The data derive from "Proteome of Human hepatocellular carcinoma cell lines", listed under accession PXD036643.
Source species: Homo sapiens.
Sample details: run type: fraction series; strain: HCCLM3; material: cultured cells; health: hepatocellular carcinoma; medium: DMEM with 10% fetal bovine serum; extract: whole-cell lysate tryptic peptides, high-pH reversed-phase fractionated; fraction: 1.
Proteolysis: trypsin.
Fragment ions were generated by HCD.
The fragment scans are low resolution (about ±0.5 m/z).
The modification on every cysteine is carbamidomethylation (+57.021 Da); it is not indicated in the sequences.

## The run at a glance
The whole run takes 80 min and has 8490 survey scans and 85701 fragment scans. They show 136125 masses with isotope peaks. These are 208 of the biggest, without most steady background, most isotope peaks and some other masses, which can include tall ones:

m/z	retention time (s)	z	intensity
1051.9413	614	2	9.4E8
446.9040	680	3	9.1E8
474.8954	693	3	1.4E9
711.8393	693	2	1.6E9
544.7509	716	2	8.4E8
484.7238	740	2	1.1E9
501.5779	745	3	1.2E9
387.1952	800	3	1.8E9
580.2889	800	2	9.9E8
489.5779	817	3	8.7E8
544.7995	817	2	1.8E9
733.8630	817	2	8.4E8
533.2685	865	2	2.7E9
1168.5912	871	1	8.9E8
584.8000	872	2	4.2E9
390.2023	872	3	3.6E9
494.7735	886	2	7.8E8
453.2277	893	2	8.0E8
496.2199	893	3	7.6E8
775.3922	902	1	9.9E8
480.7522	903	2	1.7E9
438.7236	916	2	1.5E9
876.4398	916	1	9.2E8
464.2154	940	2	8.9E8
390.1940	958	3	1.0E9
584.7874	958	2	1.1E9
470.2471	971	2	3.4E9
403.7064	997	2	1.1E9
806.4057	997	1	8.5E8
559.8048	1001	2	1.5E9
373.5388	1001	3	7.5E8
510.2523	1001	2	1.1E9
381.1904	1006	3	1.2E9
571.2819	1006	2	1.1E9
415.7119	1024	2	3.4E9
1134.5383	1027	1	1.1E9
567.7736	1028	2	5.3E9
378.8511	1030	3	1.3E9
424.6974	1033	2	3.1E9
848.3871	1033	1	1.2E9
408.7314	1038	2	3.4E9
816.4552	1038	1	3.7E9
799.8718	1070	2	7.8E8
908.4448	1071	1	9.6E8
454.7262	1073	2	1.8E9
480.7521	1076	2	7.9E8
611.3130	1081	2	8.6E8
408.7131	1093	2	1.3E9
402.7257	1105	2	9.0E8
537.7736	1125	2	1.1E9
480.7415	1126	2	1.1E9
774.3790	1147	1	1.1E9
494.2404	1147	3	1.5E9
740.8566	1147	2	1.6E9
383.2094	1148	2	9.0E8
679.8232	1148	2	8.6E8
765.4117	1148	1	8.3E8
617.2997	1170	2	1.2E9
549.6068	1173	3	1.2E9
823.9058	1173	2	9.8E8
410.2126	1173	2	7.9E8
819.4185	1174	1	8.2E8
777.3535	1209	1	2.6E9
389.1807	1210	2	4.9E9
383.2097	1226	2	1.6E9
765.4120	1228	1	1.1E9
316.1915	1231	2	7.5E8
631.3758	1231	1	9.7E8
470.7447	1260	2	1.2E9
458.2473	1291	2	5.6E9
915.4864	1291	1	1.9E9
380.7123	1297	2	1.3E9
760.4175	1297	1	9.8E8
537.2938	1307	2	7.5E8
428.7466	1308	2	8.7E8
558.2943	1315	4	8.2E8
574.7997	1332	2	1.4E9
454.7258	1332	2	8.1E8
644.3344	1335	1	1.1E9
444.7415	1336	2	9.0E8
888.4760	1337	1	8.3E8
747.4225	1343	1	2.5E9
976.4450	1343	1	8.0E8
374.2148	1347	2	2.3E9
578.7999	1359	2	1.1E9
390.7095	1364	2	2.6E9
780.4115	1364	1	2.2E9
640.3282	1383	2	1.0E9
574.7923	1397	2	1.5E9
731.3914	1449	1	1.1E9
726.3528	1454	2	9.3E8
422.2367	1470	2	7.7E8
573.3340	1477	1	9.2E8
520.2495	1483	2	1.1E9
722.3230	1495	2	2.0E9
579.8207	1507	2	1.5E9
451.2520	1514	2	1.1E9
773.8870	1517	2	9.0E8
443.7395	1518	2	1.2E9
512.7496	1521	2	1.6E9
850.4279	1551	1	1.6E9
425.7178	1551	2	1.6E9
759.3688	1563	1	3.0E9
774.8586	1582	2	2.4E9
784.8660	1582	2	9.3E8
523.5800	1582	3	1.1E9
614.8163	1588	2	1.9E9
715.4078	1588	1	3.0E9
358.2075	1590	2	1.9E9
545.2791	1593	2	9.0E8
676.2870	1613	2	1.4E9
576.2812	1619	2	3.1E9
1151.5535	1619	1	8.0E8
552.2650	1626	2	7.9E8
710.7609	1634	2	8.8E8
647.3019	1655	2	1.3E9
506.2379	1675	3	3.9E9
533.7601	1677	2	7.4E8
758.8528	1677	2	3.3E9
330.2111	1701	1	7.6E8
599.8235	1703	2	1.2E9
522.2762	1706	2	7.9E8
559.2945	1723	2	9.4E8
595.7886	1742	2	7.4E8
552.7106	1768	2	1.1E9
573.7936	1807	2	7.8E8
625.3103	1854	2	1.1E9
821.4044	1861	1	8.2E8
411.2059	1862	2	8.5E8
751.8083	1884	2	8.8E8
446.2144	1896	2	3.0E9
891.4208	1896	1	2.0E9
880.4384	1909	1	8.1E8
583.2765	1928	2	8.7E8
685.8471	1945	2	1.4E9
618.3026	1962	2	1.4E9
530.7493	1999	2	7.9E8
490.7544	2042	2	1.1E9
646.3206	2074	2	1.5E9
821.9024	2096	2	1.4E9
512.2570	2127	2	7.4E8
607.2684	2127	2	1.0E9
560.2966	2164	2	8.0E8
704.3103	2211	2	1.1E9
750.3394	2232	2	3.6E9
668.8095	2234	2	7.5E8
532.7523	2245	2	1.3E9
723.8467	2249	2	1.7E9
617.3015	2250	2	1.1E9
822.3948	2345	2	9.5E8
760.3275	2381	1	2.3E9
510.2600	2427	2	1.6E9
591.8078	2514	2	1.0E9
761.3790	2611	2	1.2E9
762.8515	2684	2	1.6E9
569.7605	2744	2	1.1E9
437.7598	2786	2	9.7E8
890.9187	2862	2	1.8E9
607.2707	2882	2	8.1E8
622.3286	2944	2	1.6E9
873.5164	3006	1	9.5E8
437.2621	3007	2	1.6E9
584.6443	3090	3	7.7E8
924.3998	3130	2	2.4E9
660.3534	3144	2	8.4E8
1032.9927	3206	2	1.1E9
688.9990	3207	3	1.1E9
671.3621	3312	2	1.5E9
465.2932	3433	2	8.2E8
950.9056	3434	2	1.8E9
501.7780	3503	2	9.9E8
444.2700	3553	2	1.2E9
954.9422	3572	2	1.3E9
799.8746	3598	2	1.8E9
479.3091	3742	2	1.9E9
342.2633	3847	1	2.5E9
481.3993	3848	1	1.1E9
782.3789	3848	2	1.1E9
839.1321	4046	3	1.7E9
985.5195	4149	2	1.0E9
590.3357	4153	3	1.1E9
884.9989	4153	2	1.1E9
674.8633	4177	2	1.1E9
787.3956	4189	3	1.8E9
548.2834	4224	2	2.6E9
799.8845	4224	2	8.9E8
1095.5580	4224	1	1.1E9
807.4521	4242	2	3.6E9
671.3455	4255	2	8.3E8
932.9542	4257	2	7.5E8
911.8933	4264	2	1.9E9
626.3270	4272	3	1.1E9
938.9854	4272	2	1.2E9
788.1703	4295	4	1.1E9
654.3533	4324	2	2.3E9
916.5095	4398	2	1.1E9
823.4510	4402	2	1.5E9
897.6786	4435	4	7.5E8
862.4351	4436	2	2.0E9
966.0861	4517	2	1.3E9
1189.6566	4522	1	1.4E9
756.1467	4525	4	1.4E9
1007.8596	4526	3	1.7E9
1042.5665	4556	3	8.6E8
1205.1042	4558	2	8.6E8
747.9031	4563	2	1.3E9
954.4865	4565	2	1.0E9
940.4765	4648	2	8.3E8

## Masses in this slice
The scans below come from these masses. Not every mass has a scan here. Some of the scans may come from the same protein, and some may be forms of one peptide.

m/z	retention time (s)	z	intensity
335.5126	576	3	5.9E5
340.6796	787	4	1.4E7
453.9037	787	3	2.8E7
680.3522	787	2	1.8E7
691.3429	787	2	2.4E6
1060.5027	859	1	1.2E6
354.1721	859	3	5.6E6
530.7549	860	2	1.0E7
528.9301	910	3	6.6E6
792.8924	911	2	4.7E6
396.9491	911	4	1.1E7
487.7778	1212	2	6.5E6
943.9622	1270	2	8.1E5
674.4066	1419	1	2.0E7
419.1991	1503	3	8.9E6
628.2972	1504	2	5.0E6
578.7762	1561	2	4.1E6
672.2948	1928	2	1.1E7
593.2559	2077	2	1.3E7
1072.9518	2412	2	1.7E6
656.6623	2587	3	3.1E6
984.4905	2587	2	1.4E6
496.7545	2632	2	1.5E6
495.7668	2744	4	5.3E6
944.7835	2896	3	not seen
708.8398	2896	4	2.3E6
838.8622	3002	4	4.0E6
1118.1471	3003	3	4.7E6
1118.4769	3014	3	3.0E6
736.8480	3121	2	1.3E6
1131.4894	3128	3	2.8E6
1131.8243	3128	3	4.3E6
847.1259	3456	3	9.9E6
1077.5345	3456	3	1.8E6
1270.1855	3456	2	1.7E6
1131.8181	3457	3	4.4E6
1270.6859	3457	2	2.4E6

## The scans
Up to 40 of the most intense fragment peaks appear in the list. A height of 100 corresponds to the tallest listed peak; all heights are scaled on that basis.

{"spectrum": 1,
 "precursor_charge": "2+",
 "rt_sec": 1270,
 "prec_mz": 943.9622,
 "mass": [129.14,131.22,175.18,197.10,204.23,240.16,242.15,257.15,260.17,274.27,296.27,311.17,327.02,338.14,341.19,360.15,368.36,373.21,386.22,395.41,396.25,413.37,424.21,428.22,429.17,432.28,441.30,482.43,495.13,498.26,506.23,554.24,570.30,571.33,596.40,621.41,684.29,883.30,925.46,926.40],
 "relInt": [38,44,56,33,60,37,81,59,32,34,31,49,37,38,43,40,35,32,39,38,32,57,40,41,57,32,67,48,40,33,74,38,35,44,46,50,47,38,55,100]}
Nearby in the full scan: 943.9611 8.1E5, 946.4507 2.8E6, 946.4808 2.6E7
Likeliest peptide: LQQALAEQQQQN(deam)NTSGK
How sure: toss-up, 55%
Not ruled out: another sequence or form - toss-up, 45%
Source protein: Mediator of RNA polymerase II transcription subunit 31 (MED31, Q9Y3C7), if the peptide is right
Fragment matches:
mz,ion
129.14,y1-H2O
204.23,y2
242.15,b2
424.21,b4-NH3
441.30,b4
506.23,y5
554.24,b5
621.41,y6

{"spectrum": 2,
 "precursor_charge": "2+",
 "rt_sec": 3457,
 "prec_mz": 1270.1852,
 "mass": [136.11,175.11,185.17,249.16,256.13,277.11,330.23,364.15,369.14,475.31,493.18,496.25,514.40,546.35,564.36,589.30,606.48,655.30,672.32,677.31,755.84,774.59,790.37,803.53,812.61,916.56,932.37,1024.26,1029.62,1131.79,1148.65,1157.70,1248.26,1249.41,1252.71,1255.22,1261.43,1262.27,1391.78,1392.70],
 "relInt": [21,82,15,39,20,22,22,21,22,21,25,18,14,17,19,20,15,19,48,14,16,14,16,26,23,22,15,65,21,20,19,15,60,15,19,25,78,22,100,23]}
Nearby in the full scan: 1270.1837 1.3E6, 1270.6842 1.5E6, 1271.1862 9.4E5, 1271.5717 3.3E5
Likeliest peptide: YISELAITTRPHQIIMPSAIER
How sure: near certain, 99%
Source protein: Ubiquitin carboxyl-terminal hydrolase 9X (USP9X, Q93008)
Fragment matches:
mz,ion
175.11,y1
249.16,a2
277.11,b2
364.15,b3
475.31,b4-H2O
493.18,b4
589.30,b5-NH3
606.48,b5
655.30,y6-NH3
672.32,y6
677.31,b6
774.59,y13²⁺
790.37,b7
803.53,y7
812.61,b14²⁺
916.56,y8
1024.26,y18²⁺
1029.62,y9
1148.65,b10
1157.70,y10
1261.43,precursor-H2O²⁺
1391.78,y12
1392.70,y12 13C

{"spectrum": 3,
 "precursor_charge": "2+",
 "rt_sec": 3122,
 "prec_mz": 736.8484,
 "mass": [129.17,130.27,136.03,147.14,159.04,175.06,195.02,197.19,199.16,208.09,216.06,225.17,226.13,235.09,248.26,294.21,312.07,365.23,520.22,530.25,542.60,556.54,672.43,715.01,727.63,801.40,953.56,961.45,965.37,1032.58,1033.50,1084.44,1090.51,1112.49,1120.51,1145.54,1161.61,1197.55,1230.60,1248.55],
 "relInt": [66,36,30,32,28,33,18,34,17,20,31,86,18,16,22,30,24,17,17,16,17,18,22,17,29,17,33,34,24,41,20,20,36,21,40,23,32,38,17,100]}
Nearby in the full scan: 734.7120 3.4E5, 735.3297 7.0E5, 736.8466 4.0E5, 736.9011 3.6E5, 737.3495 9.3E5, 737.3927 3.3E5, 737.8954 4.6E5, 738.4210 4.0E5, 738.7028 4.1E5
Likeliest peptide: SHSAHFFEFLTK + a sodium ion in place of a proton (+21.982 Da) (site open)
How sure: very likely, 90%
Source protein: D-dopachrome decarboxylase (DDT, P30046) (or a close relative)
Fragment matches:
mz,ion
129.17,y1-H2O
147.14,y1
197.19,a2
208.09,b2-NH3
225.17,b2
248.26,y2
294.21,b3-H2O
312.07,b3
365.23,b4-H2O
520.22,b5
727.63,precursor-H2O²⁺
953.56,y7
965.37,b8
1084.44,a9
1090.51,y8
1112.49,b9
1161.61,y9
1230.60,y10-H2O
1248.55,y10

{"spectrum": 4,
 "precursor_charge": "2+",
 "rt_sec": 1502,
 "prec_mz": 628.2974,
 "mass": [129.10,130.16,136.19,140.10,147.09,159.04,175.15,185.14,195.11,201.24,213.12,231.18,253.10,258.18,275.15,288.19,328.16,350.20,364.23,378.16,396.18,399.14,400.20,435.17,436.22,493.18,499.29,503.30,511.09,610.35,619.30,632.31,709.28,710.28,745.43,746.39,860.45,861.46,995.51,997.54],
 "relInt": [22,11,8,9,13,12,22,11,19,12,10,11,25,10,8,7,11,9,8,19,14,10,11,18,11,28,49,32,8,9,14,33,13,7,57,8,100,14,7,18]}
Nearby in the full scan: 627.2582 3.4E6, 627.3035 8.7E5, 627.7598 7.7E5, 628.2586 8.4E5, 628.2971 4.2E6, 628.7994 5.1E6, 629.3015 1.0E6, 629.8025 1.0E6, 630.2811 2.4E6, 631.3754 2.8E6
Likeliest peptide: EEHDLESQIR
How sure: near certain, 99%
Source protein: Regulatory-associated protein of mTOR (RPTOR, Q8N122)
Fragment matches:
mz,ion
175.15,y1
231.18,a2
288.19,y2
364.23,y6-H2O²⁺
378.16,b3-H2O
396.18,b3
399.14,y3-NH3
493.18,b4-H2O
499.29,y8²⁺
503.30,y4
511.09,b4
619.30,precursor-H2O²⁺
632.31,y5
745.43,y6
746.39,y6 13C
860.45,y7
861.46,y7 13C
997.54,y8

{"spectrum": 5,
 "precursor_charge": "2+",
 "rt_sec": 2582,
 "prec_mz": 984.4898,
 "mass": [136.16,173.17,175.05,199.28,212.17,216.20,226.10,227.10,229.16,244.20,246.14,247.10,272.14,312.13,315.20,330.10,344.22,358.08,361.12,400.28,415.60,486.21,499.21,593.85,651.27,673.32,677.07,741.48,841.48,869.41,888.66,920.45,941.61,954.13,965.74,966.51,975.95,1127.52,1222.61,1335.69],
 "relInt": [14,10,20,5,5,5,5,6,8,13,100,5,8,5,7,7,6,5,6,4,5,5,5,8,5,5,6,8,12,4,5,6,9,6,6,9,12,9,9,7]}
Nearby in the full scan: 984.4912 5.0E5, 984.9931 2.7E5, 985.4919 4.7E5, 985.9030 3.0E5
Likeliest peptide: NENEEILERPAQLAN(deam)AR
How sure: near certain, 99%
Source protein: LIM domain and actin-binding protein 1 (LIMA1, Q9UHB6)
Fragment matches:
mz,ion
175.05,y1
216.20,a2
226.10,b2-H2O
227.10,b2-NH3
229.16,y2-NH3
244.20,b2
246.14,y2
330.10,a3
344.22,y3-NH3
358.08,b3
361.12,y3
499.21,y9²⁺
673.32,y6
677.07,y12²⁺
741.48,y13²⁺
841.48,y8
1127.52,b9
1222.61,y11-NH3
1335.69,y12-NH3

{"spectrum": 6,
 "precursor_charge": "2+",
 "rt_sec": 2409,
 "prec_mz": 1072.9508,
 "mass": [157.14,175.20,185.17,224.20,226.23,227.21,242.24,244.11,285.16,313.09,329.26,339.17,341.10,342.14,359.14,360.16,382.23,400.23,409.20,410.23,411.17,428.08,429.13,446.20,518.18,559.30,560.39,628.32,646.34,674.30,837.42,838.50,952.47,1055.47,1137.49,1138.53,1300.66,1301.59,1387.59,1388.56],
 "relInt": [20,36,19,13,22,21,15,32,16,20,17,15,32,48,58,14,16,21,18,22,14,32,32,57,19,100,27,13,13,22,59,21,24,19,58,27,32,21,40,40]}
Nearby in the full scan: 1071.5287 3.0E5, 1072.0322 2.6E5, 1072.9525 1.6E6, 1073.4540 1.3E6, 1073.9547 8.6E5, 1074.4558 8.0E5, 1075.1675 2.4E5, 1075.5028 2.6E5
Likeliest peptide: QDDSPSGASYGQDYDLSPSR
How sure: near certain, 99%
Source protein: Cyclin-dependent kinase 12 (CDK12, Q9NYV4)
Fragment matches:
mz,ion
157.14,y1-H2O
175.20,y1
226.23,b2-H2O
244.11,b2
341.10,b3-H2O
342.14,b3-NH3
359.14,b3 or y3
428.08,b4-H2O
429.13,b4-NH3
446.20,y4 or b4
559.30,y5
560.39,y5 13C
674.30,y6
837.42,y7
838.50,y7 13C
952.47,y8
1137.49,y10
1138.53,y10 13C
1300.66,y11
1301.59,y11 13C
1387.59,y12
1388.56,y12 13C

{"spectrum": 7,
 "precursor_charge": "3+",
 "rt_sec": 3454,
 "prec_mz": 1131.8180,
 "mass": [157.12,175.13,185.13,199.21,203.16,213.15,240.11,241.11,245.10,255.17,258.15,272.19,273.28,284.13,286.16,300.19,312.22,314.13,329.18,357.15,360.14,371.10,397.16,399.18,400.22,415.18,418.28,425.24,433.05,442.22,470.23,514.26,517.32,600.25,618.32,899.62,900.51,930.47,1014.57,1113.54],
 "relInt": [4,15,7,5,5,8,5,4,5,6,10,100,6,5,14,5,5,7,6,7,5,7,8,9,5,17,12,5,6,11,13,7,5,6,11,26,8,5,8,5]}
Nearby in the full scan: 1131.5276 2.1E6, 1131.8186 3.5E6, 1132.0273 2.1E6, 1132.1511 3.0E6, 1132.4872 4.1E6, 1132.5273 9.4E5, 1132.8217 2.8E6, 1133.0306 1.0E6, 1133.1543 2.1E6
Likeliest peptide: N(deam)GILAIEGTGSDVDDDMSGDEKQDNESNVDPR
How sure: very likely, 85%
Not ruled out: another sequence or form - long shot, 15%
Source protein: Ubiquitin carboxyl-terminal hydrolase 9X (USP9X, Q93008)
Fragment matches:
mz,ion
157.12,y1-H2O
175.13,y1
255.17,y2-NH3
258.15,a3
272.19,y2
286.16,b3
399.18,b4
442.22,a5
470.23,b5
600.25,y5
930.47,y8
1014.57,b11

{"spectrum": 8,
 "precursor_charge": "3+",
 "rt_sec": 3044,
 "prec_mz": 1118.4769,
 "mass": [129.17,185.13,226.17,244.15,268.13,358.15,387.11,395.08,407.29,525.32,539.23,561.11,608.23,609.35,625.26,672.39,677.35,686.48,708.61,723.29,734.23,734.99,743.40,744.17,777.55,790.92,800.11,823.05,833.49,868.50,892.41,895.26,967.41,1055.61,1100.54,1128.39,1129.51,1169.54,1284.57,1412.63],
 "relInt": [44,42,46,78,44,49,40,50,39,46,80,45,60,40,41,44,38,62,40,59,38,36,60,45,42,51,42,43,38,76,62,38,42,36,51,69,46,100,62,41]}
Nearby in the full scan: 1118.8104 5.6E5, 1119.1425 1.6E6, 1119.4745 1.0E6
Likeliest peptide: SKEGHSLEMENENLVEN(deam)GADSDEDDNSFLK
How sure: likely, 80%
Not ruled out: another sequence or form - long shot, 20%
Source protein: LIM domain and actin-binding protein 1 (LIMA1, Q9UHB6), if the peptide is right
Fragment matches:
mz,ion
129.17,y1-H2O
407.29,y3
539.23,b5
608.23,y5
686.48,b12²⁺
723.29,y6
743.40,b13²⁺
800.11,b14²⁺
868.50,b8
967.41,y8
1128.39,b10
1129.51,b10 13C
1169.54,y10
1284.57,y11
1412.63,y13

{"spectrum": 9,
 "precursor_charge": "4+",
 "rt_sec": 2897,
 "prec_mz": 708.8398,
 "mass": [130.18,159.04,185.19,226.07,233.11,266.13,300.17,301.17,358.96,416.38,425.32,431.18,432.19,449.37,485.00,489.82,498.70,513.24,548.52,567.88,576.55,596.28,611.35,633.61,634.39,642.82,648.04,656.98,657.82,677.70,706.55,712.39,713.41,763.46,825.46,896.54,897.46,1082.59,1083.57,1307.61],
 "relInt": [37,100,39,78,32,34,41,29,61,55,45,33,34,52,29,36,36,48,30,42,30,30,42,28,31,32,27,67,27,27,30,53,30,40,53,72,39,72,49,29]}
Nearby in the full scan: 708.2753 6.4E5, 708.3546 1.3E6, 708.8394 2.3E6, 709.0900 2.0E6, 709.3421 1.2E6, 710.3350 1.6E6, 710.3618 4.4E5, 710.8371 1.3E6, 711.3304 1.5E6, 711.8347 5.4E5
Likeliest peptide: EMLHNHSFVGCVNPQWALAQHQTK
How sure: near certain, 99%
Source protein: DNA mismatch repair protein Mlh1 (MLH1, P40692)
Fragment matches:
mz,ion
159.04,imm W
233.11,a2
425.32,b7²⁺
498.70,b8²⁺
513.24,y4
548.52,b9²⁺
576.55,b10²⁺
648.04,b11-H2O²⁺
656.98,b11²⁺
706.55,b12²⁺
712.39,y6
713.41,y6 13C
763.46,b13²⁺
825.46,y7
896.54,y8
897.46,y8 13C
1082.59,y9
1083.57,y9 13C
1307.61,y11

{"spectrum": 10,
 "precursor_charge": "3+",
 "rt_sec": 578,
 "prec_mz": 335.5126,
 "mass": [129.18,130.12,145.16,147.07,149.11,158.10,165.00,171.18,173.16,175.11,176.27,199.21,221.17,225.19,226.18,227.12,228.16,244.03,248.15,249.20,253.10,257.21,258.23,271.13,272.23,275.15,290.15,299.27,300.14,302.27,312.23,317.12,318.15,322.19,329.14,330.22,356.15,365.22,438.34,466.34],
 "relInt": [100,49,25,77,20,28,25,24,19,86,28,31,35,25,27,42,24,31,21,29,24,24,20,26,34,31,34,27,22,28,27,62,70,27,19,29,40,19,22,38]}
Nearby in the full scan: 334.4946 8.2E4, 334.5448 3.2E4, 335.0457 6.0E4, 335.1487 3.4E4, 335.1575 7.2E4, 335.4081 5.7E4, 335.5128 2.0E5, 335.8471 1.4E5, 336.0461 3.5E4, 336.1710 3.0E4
Likeliest peptide: EATVISEQK
How sure: toss-up, 50%
Not ruled out: AGFAGDQIPK picked at isotope +1 - long shot, 5%; another sequence or form - toss-up, 45%
More than one sequence is compatible with the scan.
Source protein: Serum response factor-binding protein 1 (SRFBP1, Q8NEF9), if the peptide is right
Fragment matches (best match):
mz,ion
147.07,y1
173.16,a2
275.15,y2
302.27,b3
438.34,y8²⁺

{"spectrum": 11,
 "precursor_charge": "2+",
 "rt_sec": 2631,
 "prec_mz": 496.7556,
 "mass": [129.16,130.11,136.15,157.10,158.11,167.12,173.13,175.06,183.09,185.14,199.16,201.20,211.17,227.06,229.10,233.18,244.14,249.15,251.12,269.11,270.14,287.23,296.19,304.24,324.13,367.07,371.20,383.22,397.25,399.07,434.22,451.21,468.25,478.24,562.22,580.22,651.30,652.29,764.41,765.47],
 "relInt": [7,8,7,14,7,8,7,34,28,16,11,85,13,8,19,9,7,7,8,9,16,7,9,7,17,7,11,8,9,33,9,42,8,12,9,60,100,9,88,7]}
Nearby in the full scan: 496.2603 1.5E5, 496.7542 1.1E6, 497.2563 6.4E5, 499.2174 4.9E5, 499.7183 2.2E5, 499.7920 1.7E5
Likeliest peptide: EVLAEFER
How sure: near certain, 99%
Source protein: U4/U6 small nuclear ribonucleoprotein Prp4 (PRPF4, O43172)
Fragment matches:
mz,ion
157.10,y1-H2O
175.06,y1
201.20,a2
211.17,b2-H2O
229.10,b2
287.23,y2-NH3
304.24,y2
324.13,b3-H2O
434.22,y3-NH3
451.21,y3
562.22,y4-H2O
580.22,y4
651.30,y5
652.29,y5 13C
764.41,y6
765.47,y6 13C

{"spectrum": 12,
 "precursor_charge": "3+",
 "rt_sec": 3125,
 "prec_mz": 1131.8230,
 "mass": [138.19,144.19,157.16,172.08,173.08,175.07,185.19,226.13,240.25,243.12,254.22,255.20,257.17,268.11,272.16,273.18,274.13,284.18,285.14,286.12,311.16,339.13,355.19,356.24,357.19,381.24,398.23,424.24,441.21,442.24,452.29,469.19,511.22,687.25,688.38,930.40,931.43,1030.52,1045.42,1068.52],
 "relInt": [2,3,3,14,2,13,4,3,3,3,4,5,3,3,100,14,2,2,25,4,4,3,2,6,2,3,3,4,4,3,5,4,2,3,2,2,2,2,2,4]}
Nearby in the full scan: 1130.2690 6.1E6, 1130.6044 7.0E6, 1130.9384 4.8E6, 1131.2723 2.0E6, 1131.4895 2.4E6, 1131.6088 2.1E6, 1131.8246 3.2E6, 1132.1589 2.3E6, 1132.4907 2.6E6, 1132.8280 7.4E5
Likeliest peptide: NGILAIEGTGSDVDDDMSGDEKQDNESNVDPR picked at isotope +1
How sure: very likely, 85%
Not ruled out: another sequence or form - long shot, 15%
Source protein: Ubiquitin carboxyl-terminal hydrolase 9X (USP9X, Q93008)
Fragment matches:
mz,ion
157.16,y1-H2O
172.08,b2
175.07,y1
254.22,y2-H2O
255.20,y2-NH3
257.17,a3
268.11,b3-NH3
272.16,y2
285.14,b3
381.24,b4-NH3
398.23,b4
452.29,b5-NH3
687.25,y6
930.40,y8
1045.42,y9

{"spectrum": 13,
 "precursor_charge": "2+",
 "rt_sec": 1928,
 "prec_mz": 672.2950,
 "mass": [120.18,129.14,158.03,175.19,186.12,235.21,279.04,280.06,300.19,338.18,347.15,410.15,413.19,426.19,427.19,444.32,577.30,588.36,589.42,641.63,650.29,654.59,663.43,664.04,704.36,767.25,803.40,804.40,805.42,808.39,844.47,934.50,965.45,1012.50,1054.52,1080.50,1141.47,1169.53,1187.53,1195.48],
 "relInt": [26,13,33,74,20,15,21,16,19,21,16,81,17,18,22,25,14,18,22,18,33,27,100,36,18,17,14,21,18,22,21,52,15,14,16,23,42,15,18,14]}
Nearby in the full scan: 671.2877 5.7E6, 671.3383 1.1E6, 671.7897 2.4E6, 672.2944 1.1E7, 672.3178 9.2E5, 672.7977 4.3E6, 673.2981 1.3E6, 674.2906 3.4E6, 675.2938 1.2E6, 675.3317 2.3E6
Likeliest peptide: NASDMPETITSR plus a sodium ion in place of a proton (+21.982 Da), site not determined
How sure: toss-up, 40%
Not ruled out: another sequence or form - toss-up, 60%
Source protein: Signal peptide peptidase (HM13, Q8TCT9), if the peptide is right
Fragment matches:
mz,ion
158.03,a2
175.19,y1
186.12,b2
410.15,b4
577.30,y5
663.43,precursor-H2O²⁺
767.25,b7
803.40,y7
934.50,y8
1054.52,y9-NH3 or a10
1141.47,y10-NH3 or a11
1169.53,b11

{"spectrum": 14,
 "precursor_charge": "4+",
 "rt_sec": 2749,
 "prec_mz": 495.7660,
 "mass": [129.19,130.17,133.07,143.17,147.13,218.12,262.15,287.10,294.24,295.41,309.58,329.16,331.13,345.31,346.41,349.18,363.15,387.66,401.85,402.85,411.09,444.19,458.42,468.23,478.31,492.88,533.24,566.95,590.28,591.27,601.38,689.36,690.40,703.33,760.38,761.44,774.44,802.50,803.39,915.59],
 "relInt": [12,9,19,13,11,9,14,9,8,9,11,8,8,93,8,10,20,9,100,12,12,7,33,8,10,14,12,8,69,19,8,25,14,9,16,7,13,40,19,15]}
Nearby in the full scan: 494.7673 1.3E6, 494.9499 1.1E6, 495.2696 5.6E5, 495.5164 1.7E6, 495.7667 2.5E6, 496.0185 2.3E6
Likeliest peptide: HRPQVAIICGSGLGGLTDK picked at isotope +1
How sure: very likely, 90%
Source protein: Purine nucleoside phosphorylase (PNP, P00491)
Fragment matches:
mz,ion
147.13,y1
262.15,y2
294.24,b2
309.58,b5²⁺
345.31,b6²⁺
363.15,y3
401.85,b7²⁺
458.42,b8²⁺
533.24,y5
566.95,b10²⁺
590.28,y6
591.27,y6 13C
689.36,b6
690.40,b6 13C
703.33,y7
760.38,y8
761.44,y8 13C
774.44,a7
802.50,b7
803.39,b7 13C
915.59,b8

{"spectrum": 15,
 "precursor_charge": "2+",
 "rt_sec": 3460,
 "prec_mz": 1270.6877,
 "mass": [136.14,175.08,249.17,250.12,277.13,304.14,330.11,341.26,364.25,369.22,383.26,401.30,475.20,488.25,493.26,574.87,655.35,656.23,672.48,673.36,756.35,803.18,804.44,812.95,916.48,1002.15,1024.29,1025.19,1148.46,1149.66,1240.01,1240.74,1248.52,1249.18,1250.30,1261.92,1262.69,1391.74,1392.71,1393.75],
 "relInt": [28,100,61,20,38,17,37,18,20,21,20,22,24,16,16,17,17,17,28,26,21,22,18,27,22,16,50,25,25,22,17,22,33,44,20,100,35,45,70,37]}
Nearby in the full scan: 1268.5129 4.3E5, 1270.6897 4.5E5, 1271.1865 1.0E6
Likeliest peptide: YISELAITTRPHQIIMPSAIER picked at isotope +1
How sure: near certain, 98%
Source protein: Ubiquitin carboxyl-terminal hydrolase 9X (USP9X, Q93008)
Fragment matches:
mz,ion
175.08,y1
249.17,a2
277.13,b2
304.14,y2
364.25,b3
475.20,b4-H2O
488.25,y4
493.26,b4
655.35,y6-NH3
672.48,y6
916.48,y8
1024.29,y18²⁺
1148.46,b10
1149.66,b10 13C
1391.74,y12

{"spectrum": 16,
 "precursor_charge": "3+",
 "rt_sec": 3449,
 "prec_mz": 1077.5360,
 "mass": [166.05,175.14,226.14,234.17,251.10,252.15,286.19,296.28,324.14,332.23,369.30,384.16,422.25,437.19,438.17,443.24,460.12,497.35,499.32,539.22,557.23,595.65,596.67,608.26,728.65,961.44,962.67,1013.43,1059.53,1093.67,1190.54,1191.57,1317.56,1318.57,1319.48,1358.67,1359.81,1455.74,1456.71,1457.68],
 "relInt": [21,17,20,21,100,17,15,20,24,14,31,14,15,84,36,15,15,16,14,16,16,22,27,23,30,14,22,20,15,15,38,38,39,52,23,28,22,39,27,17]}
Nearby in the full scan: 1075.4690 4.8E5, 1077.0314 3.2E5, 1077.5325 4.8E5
Likeliest peptide: not identified

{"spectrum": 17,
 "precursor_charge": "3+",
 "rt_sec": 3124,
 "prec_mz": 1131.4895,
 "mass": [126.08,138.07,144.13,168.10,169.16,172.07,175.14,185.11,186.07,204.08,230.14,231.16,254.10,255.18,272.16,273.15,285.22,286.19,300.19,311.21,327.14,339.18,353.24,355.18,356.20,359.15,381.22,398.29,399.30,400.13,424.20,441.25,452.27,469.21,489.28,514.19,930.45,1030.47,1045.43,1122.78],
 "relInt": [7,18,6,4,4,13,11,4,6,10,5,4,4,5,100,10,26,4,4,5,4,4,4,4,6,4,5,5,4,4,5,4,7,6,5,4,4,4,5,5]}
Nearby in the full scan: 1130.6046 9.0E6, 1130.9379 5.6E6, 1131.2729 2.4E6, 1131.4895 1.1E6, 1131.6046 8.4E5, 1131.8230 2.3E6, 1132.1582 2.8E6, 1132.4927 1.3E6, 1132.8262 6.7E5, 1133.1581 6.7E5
Against scan 7, the neutral mass is about 0.99 Da lighter. Recurring here: scan 7's y1, y2 and y8.
Likeliest peptide: NGILAIEGTGSDVDDDMSGDEKQDNESNVDPR
How sure: very likely, 90%
Source protein: Ubiquitin carboxyl-terminal hydrolase 9X (USP9X, Q93008)
Fragment matches:
mz,ion
144.13,a2
172.07,b2
175.14,y1
254.10,y2-H2O
255.18,y2-NH3
272.16,y2
285.22,b3
381.22,b4-NH3
398.29,b4
441.25,a5
452.27,b5-NH3
930.45,y8
1045.43,y9

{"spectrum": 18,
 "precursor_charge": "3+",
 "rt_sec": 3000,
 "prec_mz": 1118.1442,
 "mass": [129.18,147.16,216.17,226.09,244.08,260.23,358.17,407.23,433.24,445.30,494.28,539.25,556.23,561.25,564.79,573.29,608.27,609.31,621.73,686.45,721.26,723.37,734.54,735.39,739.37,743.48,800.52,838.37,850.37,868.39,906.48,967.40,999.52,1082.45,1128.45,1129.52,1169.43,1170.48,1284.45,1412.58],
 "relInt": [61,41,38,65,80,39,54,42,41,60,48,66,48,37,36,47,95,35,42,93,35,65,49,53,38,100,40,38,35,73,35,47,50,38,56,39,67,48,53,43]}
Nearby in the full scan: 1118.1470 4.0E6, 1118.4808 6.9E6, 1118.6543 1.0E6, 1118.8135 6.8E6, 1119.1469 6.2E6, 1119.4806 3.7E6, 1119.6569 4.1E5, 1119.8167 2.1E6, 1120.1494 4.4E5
Likeliest peptide: SKEGHSLEMENENLVENGADSDEDDNSFLK
How sure: near certain, 98%
Source protein: LIM domain and actin-binding protein 1 (LIMA1, Q9UHB6)
Fragment matches:
mz,ion
147.16,y1
216.17,b2
260.23,y2
407.23,y3
494.28,y4
539.25,b5
564.79,b10²⁺
608.27,y5
609.31,y5 13C
621.73,b11²⁺
686.45,b12²⁺
723.37,y6
739.37,b7
743.48,b13²⁺
838.37,y7
850.37,b8-H2O
868.39,b8
967.40,y8
999.52,b18²⁺ or b9
1082.45,y9
1128.45,b10
1129.52,b10 13C
1169.43,y10
1170.48,y10 13C
1284.45,y11
1412.58,y13

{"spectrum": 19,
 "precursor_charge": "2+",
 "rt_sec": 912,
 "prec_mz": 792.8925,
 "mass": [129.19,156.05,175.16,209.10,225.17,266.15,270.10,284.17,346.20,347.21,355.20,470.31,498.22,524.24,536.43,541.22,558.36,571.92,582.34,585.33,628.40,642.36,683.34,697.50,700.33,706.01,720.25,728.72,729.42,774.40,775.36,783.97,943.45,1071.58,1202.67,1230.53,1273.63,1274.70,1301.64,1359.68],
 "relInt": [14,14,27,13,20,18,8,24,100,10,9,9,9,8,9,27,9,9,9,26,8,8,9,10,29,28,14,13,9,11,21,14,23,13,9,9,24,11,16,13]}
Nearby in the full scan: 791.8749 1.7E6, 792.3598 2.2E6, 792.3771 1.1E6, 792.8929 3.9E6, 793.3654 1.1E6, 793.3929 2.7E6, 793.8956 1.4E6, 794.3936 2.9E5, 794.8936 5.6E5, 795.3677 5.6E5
Likeliest peptide: RLAEDDKDGVMAHK
How sure: near certain, 99%
Source protein: Ubiquitin carboxyl-terminal hydrolase 9X (USP9X, Q93008) (or a close relative)
Fragment matches:
mz,ion
129.19,a1 or y1-H2O
266.15,y2-H2O
270.10,b2
284.17,y2
355.20,y3
470.31,b4
558.36,y10²⁺
585.33,y5 or b5
642.36,y6
683.34,b6-NH3
700.33,b6
706.01,y13-H2O²⁺
783.97,precursor-H2O²⁺
943.45,b8
1071.58,a10
1230.53,b11
1273.63,a12
1301.64,b12

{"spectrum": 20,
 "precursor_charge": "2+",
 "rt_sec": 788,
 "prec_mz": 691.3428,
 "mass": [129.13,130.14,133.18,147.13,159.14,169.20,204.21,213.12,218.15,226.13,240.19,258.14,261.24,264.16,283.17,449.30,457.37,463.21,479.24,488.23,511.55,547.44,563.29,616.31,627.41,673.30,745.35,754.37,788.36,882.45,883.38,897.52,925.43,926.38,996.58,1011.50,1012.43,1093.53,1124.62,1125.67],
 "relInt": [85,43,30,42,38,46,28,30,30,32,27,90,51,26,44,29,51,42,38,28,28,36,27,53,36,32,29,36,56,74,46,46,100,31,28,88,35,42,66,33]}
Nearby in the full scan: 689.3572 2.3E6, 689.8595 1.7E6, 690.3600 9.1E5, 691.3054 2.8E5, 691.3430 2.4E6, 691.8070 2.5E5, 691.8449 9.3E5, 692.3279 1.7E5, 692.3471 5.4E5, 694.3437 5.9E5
Likeliest peptide: TGVIEHEHPVNK, carrying a sodium ion in place of a proton (+21.982 Da) at an undetermined site
How sure: very likely, 90%
Source protein: Disabled homolog 2 (DAB2, P98082)
Fragment matches:
mz,ion
129.13,y1-H2O
147.13,y1
159.14,b2
240.19,b3-H2O
258.14,b3
261.24,y2
457.37,y4
463.21,b8²⁺
745.35,y6
788.36,b7
882.45,y7
883.38,y7 13C
925.43,b8
926.38,b8 13C
1011.50,y8
1012.43,y8 13C
1124.62,y9
1125.67,y9 13C

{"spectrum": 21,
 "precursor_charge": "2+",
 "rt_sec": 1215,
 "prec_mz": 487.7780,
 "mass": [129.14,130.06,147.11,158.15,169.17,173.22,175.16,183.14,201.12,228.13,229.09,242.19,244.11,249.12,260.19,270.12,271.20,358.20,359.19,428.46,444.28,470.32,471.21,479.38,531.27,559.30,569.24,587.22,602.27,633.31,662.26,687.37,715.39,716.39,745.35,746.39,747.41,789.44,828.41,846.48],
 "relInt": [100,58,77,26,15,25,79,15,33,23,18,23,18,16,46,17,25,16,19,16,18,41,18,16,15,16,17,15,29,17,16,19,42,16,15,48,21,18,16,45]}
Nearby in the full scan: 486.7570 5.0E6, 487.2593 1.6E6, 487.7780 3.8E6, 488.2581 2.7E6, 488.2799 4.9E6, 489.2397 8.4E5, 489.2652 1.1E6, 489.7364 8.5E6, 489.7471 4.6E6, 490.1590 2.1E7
Likeliest peptide: KGTEDALLK
How sure: near certain, 99%
Source protein: Serum response factor-binding protein 1 (SRFBP1, Q8NEF9)
Fragment matches:
mz,ion
129.14,y1-H2O
147.11,y1
158.15,a2
169.17,b2-NH3
242.19,y2-H2O
260.19,y2
270.12,b3-NH3
358.20,b7²⁺
444.28,y4
531.27,b5
559.30,y5
602.27,b6
687.37,a7
715.39,b7
716.39,b7 13C
789.44,y7
828.41,b8
846.48,y8

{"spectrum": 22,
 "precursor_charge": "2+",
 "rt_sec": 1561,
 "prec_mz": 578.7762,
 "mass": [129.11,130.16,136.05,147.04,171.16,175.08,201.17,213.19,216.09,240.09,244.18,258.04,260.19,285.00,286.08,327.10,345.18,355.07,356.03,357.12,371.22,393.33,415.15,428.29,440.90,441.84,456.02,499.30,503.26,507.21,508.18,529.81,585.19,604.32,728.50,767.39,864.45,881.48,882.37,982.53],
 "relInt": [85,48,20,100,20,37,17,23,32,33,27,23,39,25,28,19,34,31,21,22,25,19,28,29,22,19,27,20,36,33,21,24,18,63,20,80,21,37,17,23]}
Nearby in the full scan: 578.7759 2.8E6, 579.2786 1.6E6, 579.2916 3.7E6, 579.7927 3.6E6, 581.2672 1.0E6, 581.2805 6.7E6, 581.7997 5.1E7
Likeliest peptide: SSTNYTNELK
How sure: near certain, 99%
Source protein: LIM domain and actin-binding protein 1 (LIMA1, Q9UHB6)
Fragment matches:
mz,ion
129.11,y1-H2O
136.05,imm Y
147.04,a2 or y1
175.08,b2
258.04,b3-H2O
260.19,y2
371.22,y3-H2O
503.26,y4
604.32,y5
767.39,y6
864.45,y7-NH3
881.48,y7
882.37,y7 13C
982.53,y8

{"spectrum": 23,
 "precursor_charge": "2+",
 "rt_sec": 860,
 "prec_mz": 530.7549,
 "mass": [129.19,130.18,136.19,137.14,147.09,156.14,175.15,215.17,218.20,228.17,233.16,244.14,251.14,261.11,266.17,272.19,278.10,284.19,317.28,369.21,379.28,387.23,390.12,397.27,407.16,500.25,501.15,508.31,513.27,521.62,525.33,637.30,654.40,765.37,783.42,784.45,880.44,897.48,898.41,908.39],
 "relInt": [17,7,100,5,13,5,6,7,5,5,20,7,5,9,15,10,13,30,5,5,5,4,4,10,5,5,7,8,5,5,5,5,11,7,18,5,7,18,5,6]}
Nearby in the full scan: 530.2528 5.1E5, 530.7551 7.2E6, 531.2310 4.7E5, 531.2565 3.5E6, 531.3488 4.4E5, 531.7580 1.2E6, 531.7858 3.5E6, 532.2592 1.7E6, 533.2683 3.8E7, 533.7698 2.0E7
Likeliest peptide: YNEEQIHK
How sure: near certain, 99%
Source protein: Serine/threonine-protein kinase TBK1 (TBK1, Q9UHD2) (or a close relative)
Fragment matches:
mz,ion
129.19,y1-H2O
147.09,y1
261.11,b2-NH3
266.17,y2-H2O
278.10,b2
284.19,y2
390.12,b3-NH3
397.27,y3
407.16,b3
525.33,y4
637.30,y5-NH3
654.40,y5
765.37,y6-H2O
783.42,y6
784.45,y6 13C
880.44,y7-NH3
897.48,y7
898.41,y7 13C

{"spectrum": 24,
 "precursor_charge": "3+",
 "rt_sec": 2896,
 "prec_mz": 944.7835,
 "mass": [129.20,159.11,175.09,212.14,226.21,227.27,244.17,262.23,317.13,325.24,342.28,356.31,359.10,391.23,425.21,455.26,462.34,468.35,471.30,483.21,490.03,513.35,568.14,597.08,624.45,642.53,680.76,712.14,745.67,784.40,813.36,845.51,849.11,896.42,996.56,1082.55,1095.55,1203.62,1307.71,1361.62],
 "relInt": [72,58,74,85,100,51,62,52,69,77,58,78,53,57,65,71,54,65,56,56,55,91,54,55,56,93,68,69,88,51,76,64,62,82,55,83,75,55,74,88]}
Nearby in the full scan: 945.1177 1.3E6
Same neutral mass as scan 9, in a different charge state and at about the same time. Recurring here: that scan's b7²⁺, y4, y8, y9 and y11.
Likeliest peptide: EMLHNHSFVGCVNPQWALAQHQTK
How sure: very likely, 90%
Source protein: DNA mismatch repair protein Mlh1 (MLH1, P40692)
Fragment matches:
mz,ion
159.11,imm W
425.21,b7²⁺
471.30,b12³⁺
513.35,y4
896.42,y8
996.56,b8
1082.55,y9
1095.55,b9
1307.71,y11

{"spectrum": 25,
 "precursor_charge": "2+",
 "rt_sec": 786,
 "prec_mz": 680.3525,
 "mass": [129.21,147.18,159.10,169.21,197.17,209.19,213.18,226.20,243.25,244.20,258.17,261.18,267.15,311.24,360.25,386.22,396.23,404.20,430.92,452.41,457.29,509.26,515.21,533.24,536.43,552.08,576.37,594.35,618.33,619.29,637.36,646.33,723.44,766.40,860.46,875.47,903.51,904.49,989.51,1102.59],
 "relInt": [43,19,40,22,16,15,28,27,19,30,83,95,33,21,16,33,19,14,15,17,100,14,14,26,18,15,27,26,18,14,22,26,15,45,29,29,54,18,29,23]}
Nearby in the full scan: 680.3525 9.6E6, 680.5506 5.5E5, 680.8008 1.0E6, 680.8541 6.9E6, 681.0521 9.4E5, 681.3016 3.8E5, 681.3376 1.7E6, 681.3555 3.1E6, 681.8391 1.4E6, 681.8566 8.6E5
Relative to scan 20, this peptide measures about 21.98 Da lighter. Shared peaks include scan 20's b2, b3, y1, y2 and y4. Moved by the same mass, divided by the ion's charge: that scan's b7 to 766.40, b8 to 903.51, b8²⁺ to 452.41, y6 to 723.44, y7 to 860.46.
Likeliest peptide: TGVIEHEHPVNK
How sure: near certain, 99%
Source protein: Disabled homolog 2 (DAB2, P98082)
Fragment matches:
mz,ion
129.21,y1-H2O
147.18,y1
159.10,b2
243.25,y2-H2O
244.20,y2-NH3
258.17,b3
261.18,y2
360.25,y3
430.92,y7²⁺
452.41,b8²⁺
457.29,y4
552.08,y9²⁺
576.37,y5-H2O
594.35,y5
637.36,b6
723.44,y6
766.40,b7
860.46,y7
875.47,a8
903.51,b8
904.49,b8 13C
989.51,y8
1102.59,y9

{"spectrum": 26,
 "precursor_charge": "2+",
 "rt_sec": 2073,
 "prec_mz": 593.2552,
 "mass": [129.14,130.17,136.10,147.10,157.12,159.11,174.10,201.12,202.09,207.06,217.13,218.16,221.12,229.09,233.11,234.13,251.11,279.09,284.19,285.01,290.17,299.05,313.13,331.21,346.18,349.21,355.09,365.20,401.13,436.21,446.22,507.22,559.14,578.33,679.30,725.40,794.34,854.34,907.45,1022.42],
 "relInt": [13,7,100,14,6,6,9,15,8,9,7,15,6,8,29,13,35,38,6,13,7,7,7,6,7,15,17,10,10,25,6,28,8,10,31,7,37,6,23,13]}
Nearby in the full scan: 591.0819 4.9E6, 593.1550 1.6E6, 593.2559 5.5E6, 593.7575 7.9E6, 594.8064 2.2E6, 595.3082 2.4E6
Likeliest peptide: YDLDGDASMAK
How sure: near certain, 99%
Source protein: Serine/threonine-protein kinase TBK1 (TBK1, Q9UHD2)
Fragment matches:
mz,ion
129.14,y1-H2O
147.10,y1
201.12,y2-NH3
218.16,y2
251.11,a2
279.09,b2
349.21,y3
436.21,y4
507.22,b4 or y5
679.30,y7
794.34,y8
907.45,y9
1022.42,y10

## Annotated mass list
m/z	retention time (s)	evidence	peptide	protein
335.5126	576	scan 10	EATVISEQK (uncertain)	SRFBP1, if the peptide is right
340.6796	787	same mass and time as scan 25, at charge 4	TGVIEHEHPVNK	DAB2
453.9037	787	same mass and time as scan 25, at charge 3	TGVIEHEHPVNK	DAB2
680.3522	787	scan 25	TGVIEHEHPVNK	DAB2
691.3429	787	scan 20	TGVIEHEHPVNK with a sodium ion in place of a proton (+21.982 Da) (unlocalised)	DAB2
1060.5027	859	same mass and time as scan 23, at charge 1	YNEEQIHK	TBK1 (or a close relative)
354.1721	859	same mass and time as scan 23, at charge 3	YNEEQIHK	TBK1 (or a close relative)
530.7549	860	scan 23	YNEEQIHK	TBK1 (or a close relative)
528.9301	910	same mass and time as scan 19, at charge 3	RLAEDDKDGVMAHK	USP9X (or a close relative)
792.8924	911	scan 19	RLAEDDKDGVMAHK	USP9X (or a close relative)
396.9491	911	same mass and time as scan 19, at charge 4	RLAEDDKDGVMAHK	USP9X (or a close relative)
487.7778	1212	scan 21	KGTEDALLK	SRFBP1
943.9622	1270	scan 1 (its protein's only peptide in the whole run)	LQQALAEQQQQN(deam)NTSGK (uncertain)	MED31, if the peptide is right (rests on one peptide)
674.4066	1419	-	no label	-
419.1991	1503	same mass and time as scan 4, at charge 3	EEHDLESQIR	RPTOR
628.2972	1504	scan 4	EEHDLESQIR	RPTOR
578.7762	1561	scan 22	SSTNYTNELK	LIMA1
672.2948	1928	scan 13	NASDMPETITSR plus a sodium ion in place of a proton (+21.982 Da), site not determined (only a guess)	HM13, if the peptide is right
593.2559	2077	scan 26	YDLDGDASMAK	TBK1
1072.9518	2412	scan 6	QDDSPSGASYGQDYDLSPSR	CDK12
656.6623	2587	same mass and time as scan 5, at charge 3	NENEEILERPAQLAN(deam)AR	LIMA1
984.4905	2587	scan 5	NENEEILERPAQLAN(deam)AR	LIMA1
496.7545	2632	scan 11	EVLAEFER	PRPF4
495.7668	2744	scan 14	HRPQVAIICGSGLGGLTDK picked at isotope +1	PNP
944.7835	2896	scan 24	EMLHNHSFVGCVNPQWALAQHQTK	MLH1
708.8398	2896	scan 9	EMLHNHSFVGCVNPQWALAQHQTK	MLH1
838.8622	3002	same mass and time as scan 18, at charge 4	SKEGHSLEMENENLVENGADSDEDDNSFLK	LIMA1
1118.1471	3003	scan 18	SKEGHSLEMENENLVENGADSDEDDNSFLK	LIMA1
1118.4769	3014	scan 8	SKEGHSLEMENENLVEN(deam)GADSDEDDNSFLK (uncertain)	LIMA1, if the peptide is right
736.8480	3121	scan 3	SHSAHFFEFLTK with a sodium ion in place of a proton (+21.982 Da); the site is not settled	DDT (or a close relative)
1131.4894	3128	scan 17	NGILAIEGTGSDVDDDMSGDEKQDNESNVDPR	USP9X
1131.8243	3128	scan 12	NGILAIEGTGSDVDDDMSGDEKQDNESNVDPR picked at isotope +1	USP9X
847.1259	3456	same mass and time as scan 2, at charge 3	YISELAITTRPHQIIMPSAIER	USP9X
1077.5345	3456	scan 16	no label	-
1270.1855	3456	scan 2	YISELAITTRPHQIIMPSAIER	USP9X
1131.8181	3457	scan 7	N(deam)GILAIEGTGSDVDDDMSGDEKQDNESNVDPR	USP9X
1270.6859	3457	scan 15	YISELAITTRPHQIIMPSAIER picked at isotope +1	USP9X

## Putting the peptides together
- Scans 2, 7, 12, 15, 17 and 19: 3 peptides of Ubiquitin carboxyl-terminal hydrolase 9X (USP9X, Q93008). These scans cover residues 493-506, 1583-1614 and 1968-1989 of its 2554 residues. 1 of the peptides could also come from a close relative.
- Scans 5, 18 and 22: 3 peptides of LIM domain and actin-binding protein 1 (LIMA1, Q9UHB6). These scans cover residues 283-292, 469-485 and 666-695 of its 759 residues. Scan 8 may belong here too.
- Scans 23 and 26: 2 peptides of Serine/threonine-protein kinase TBK1 (TBK1, Q9UHD2). These scans cover residues 406-416 and 577-584 of its 729 residues. 1 of the peptides could also come from a close relative.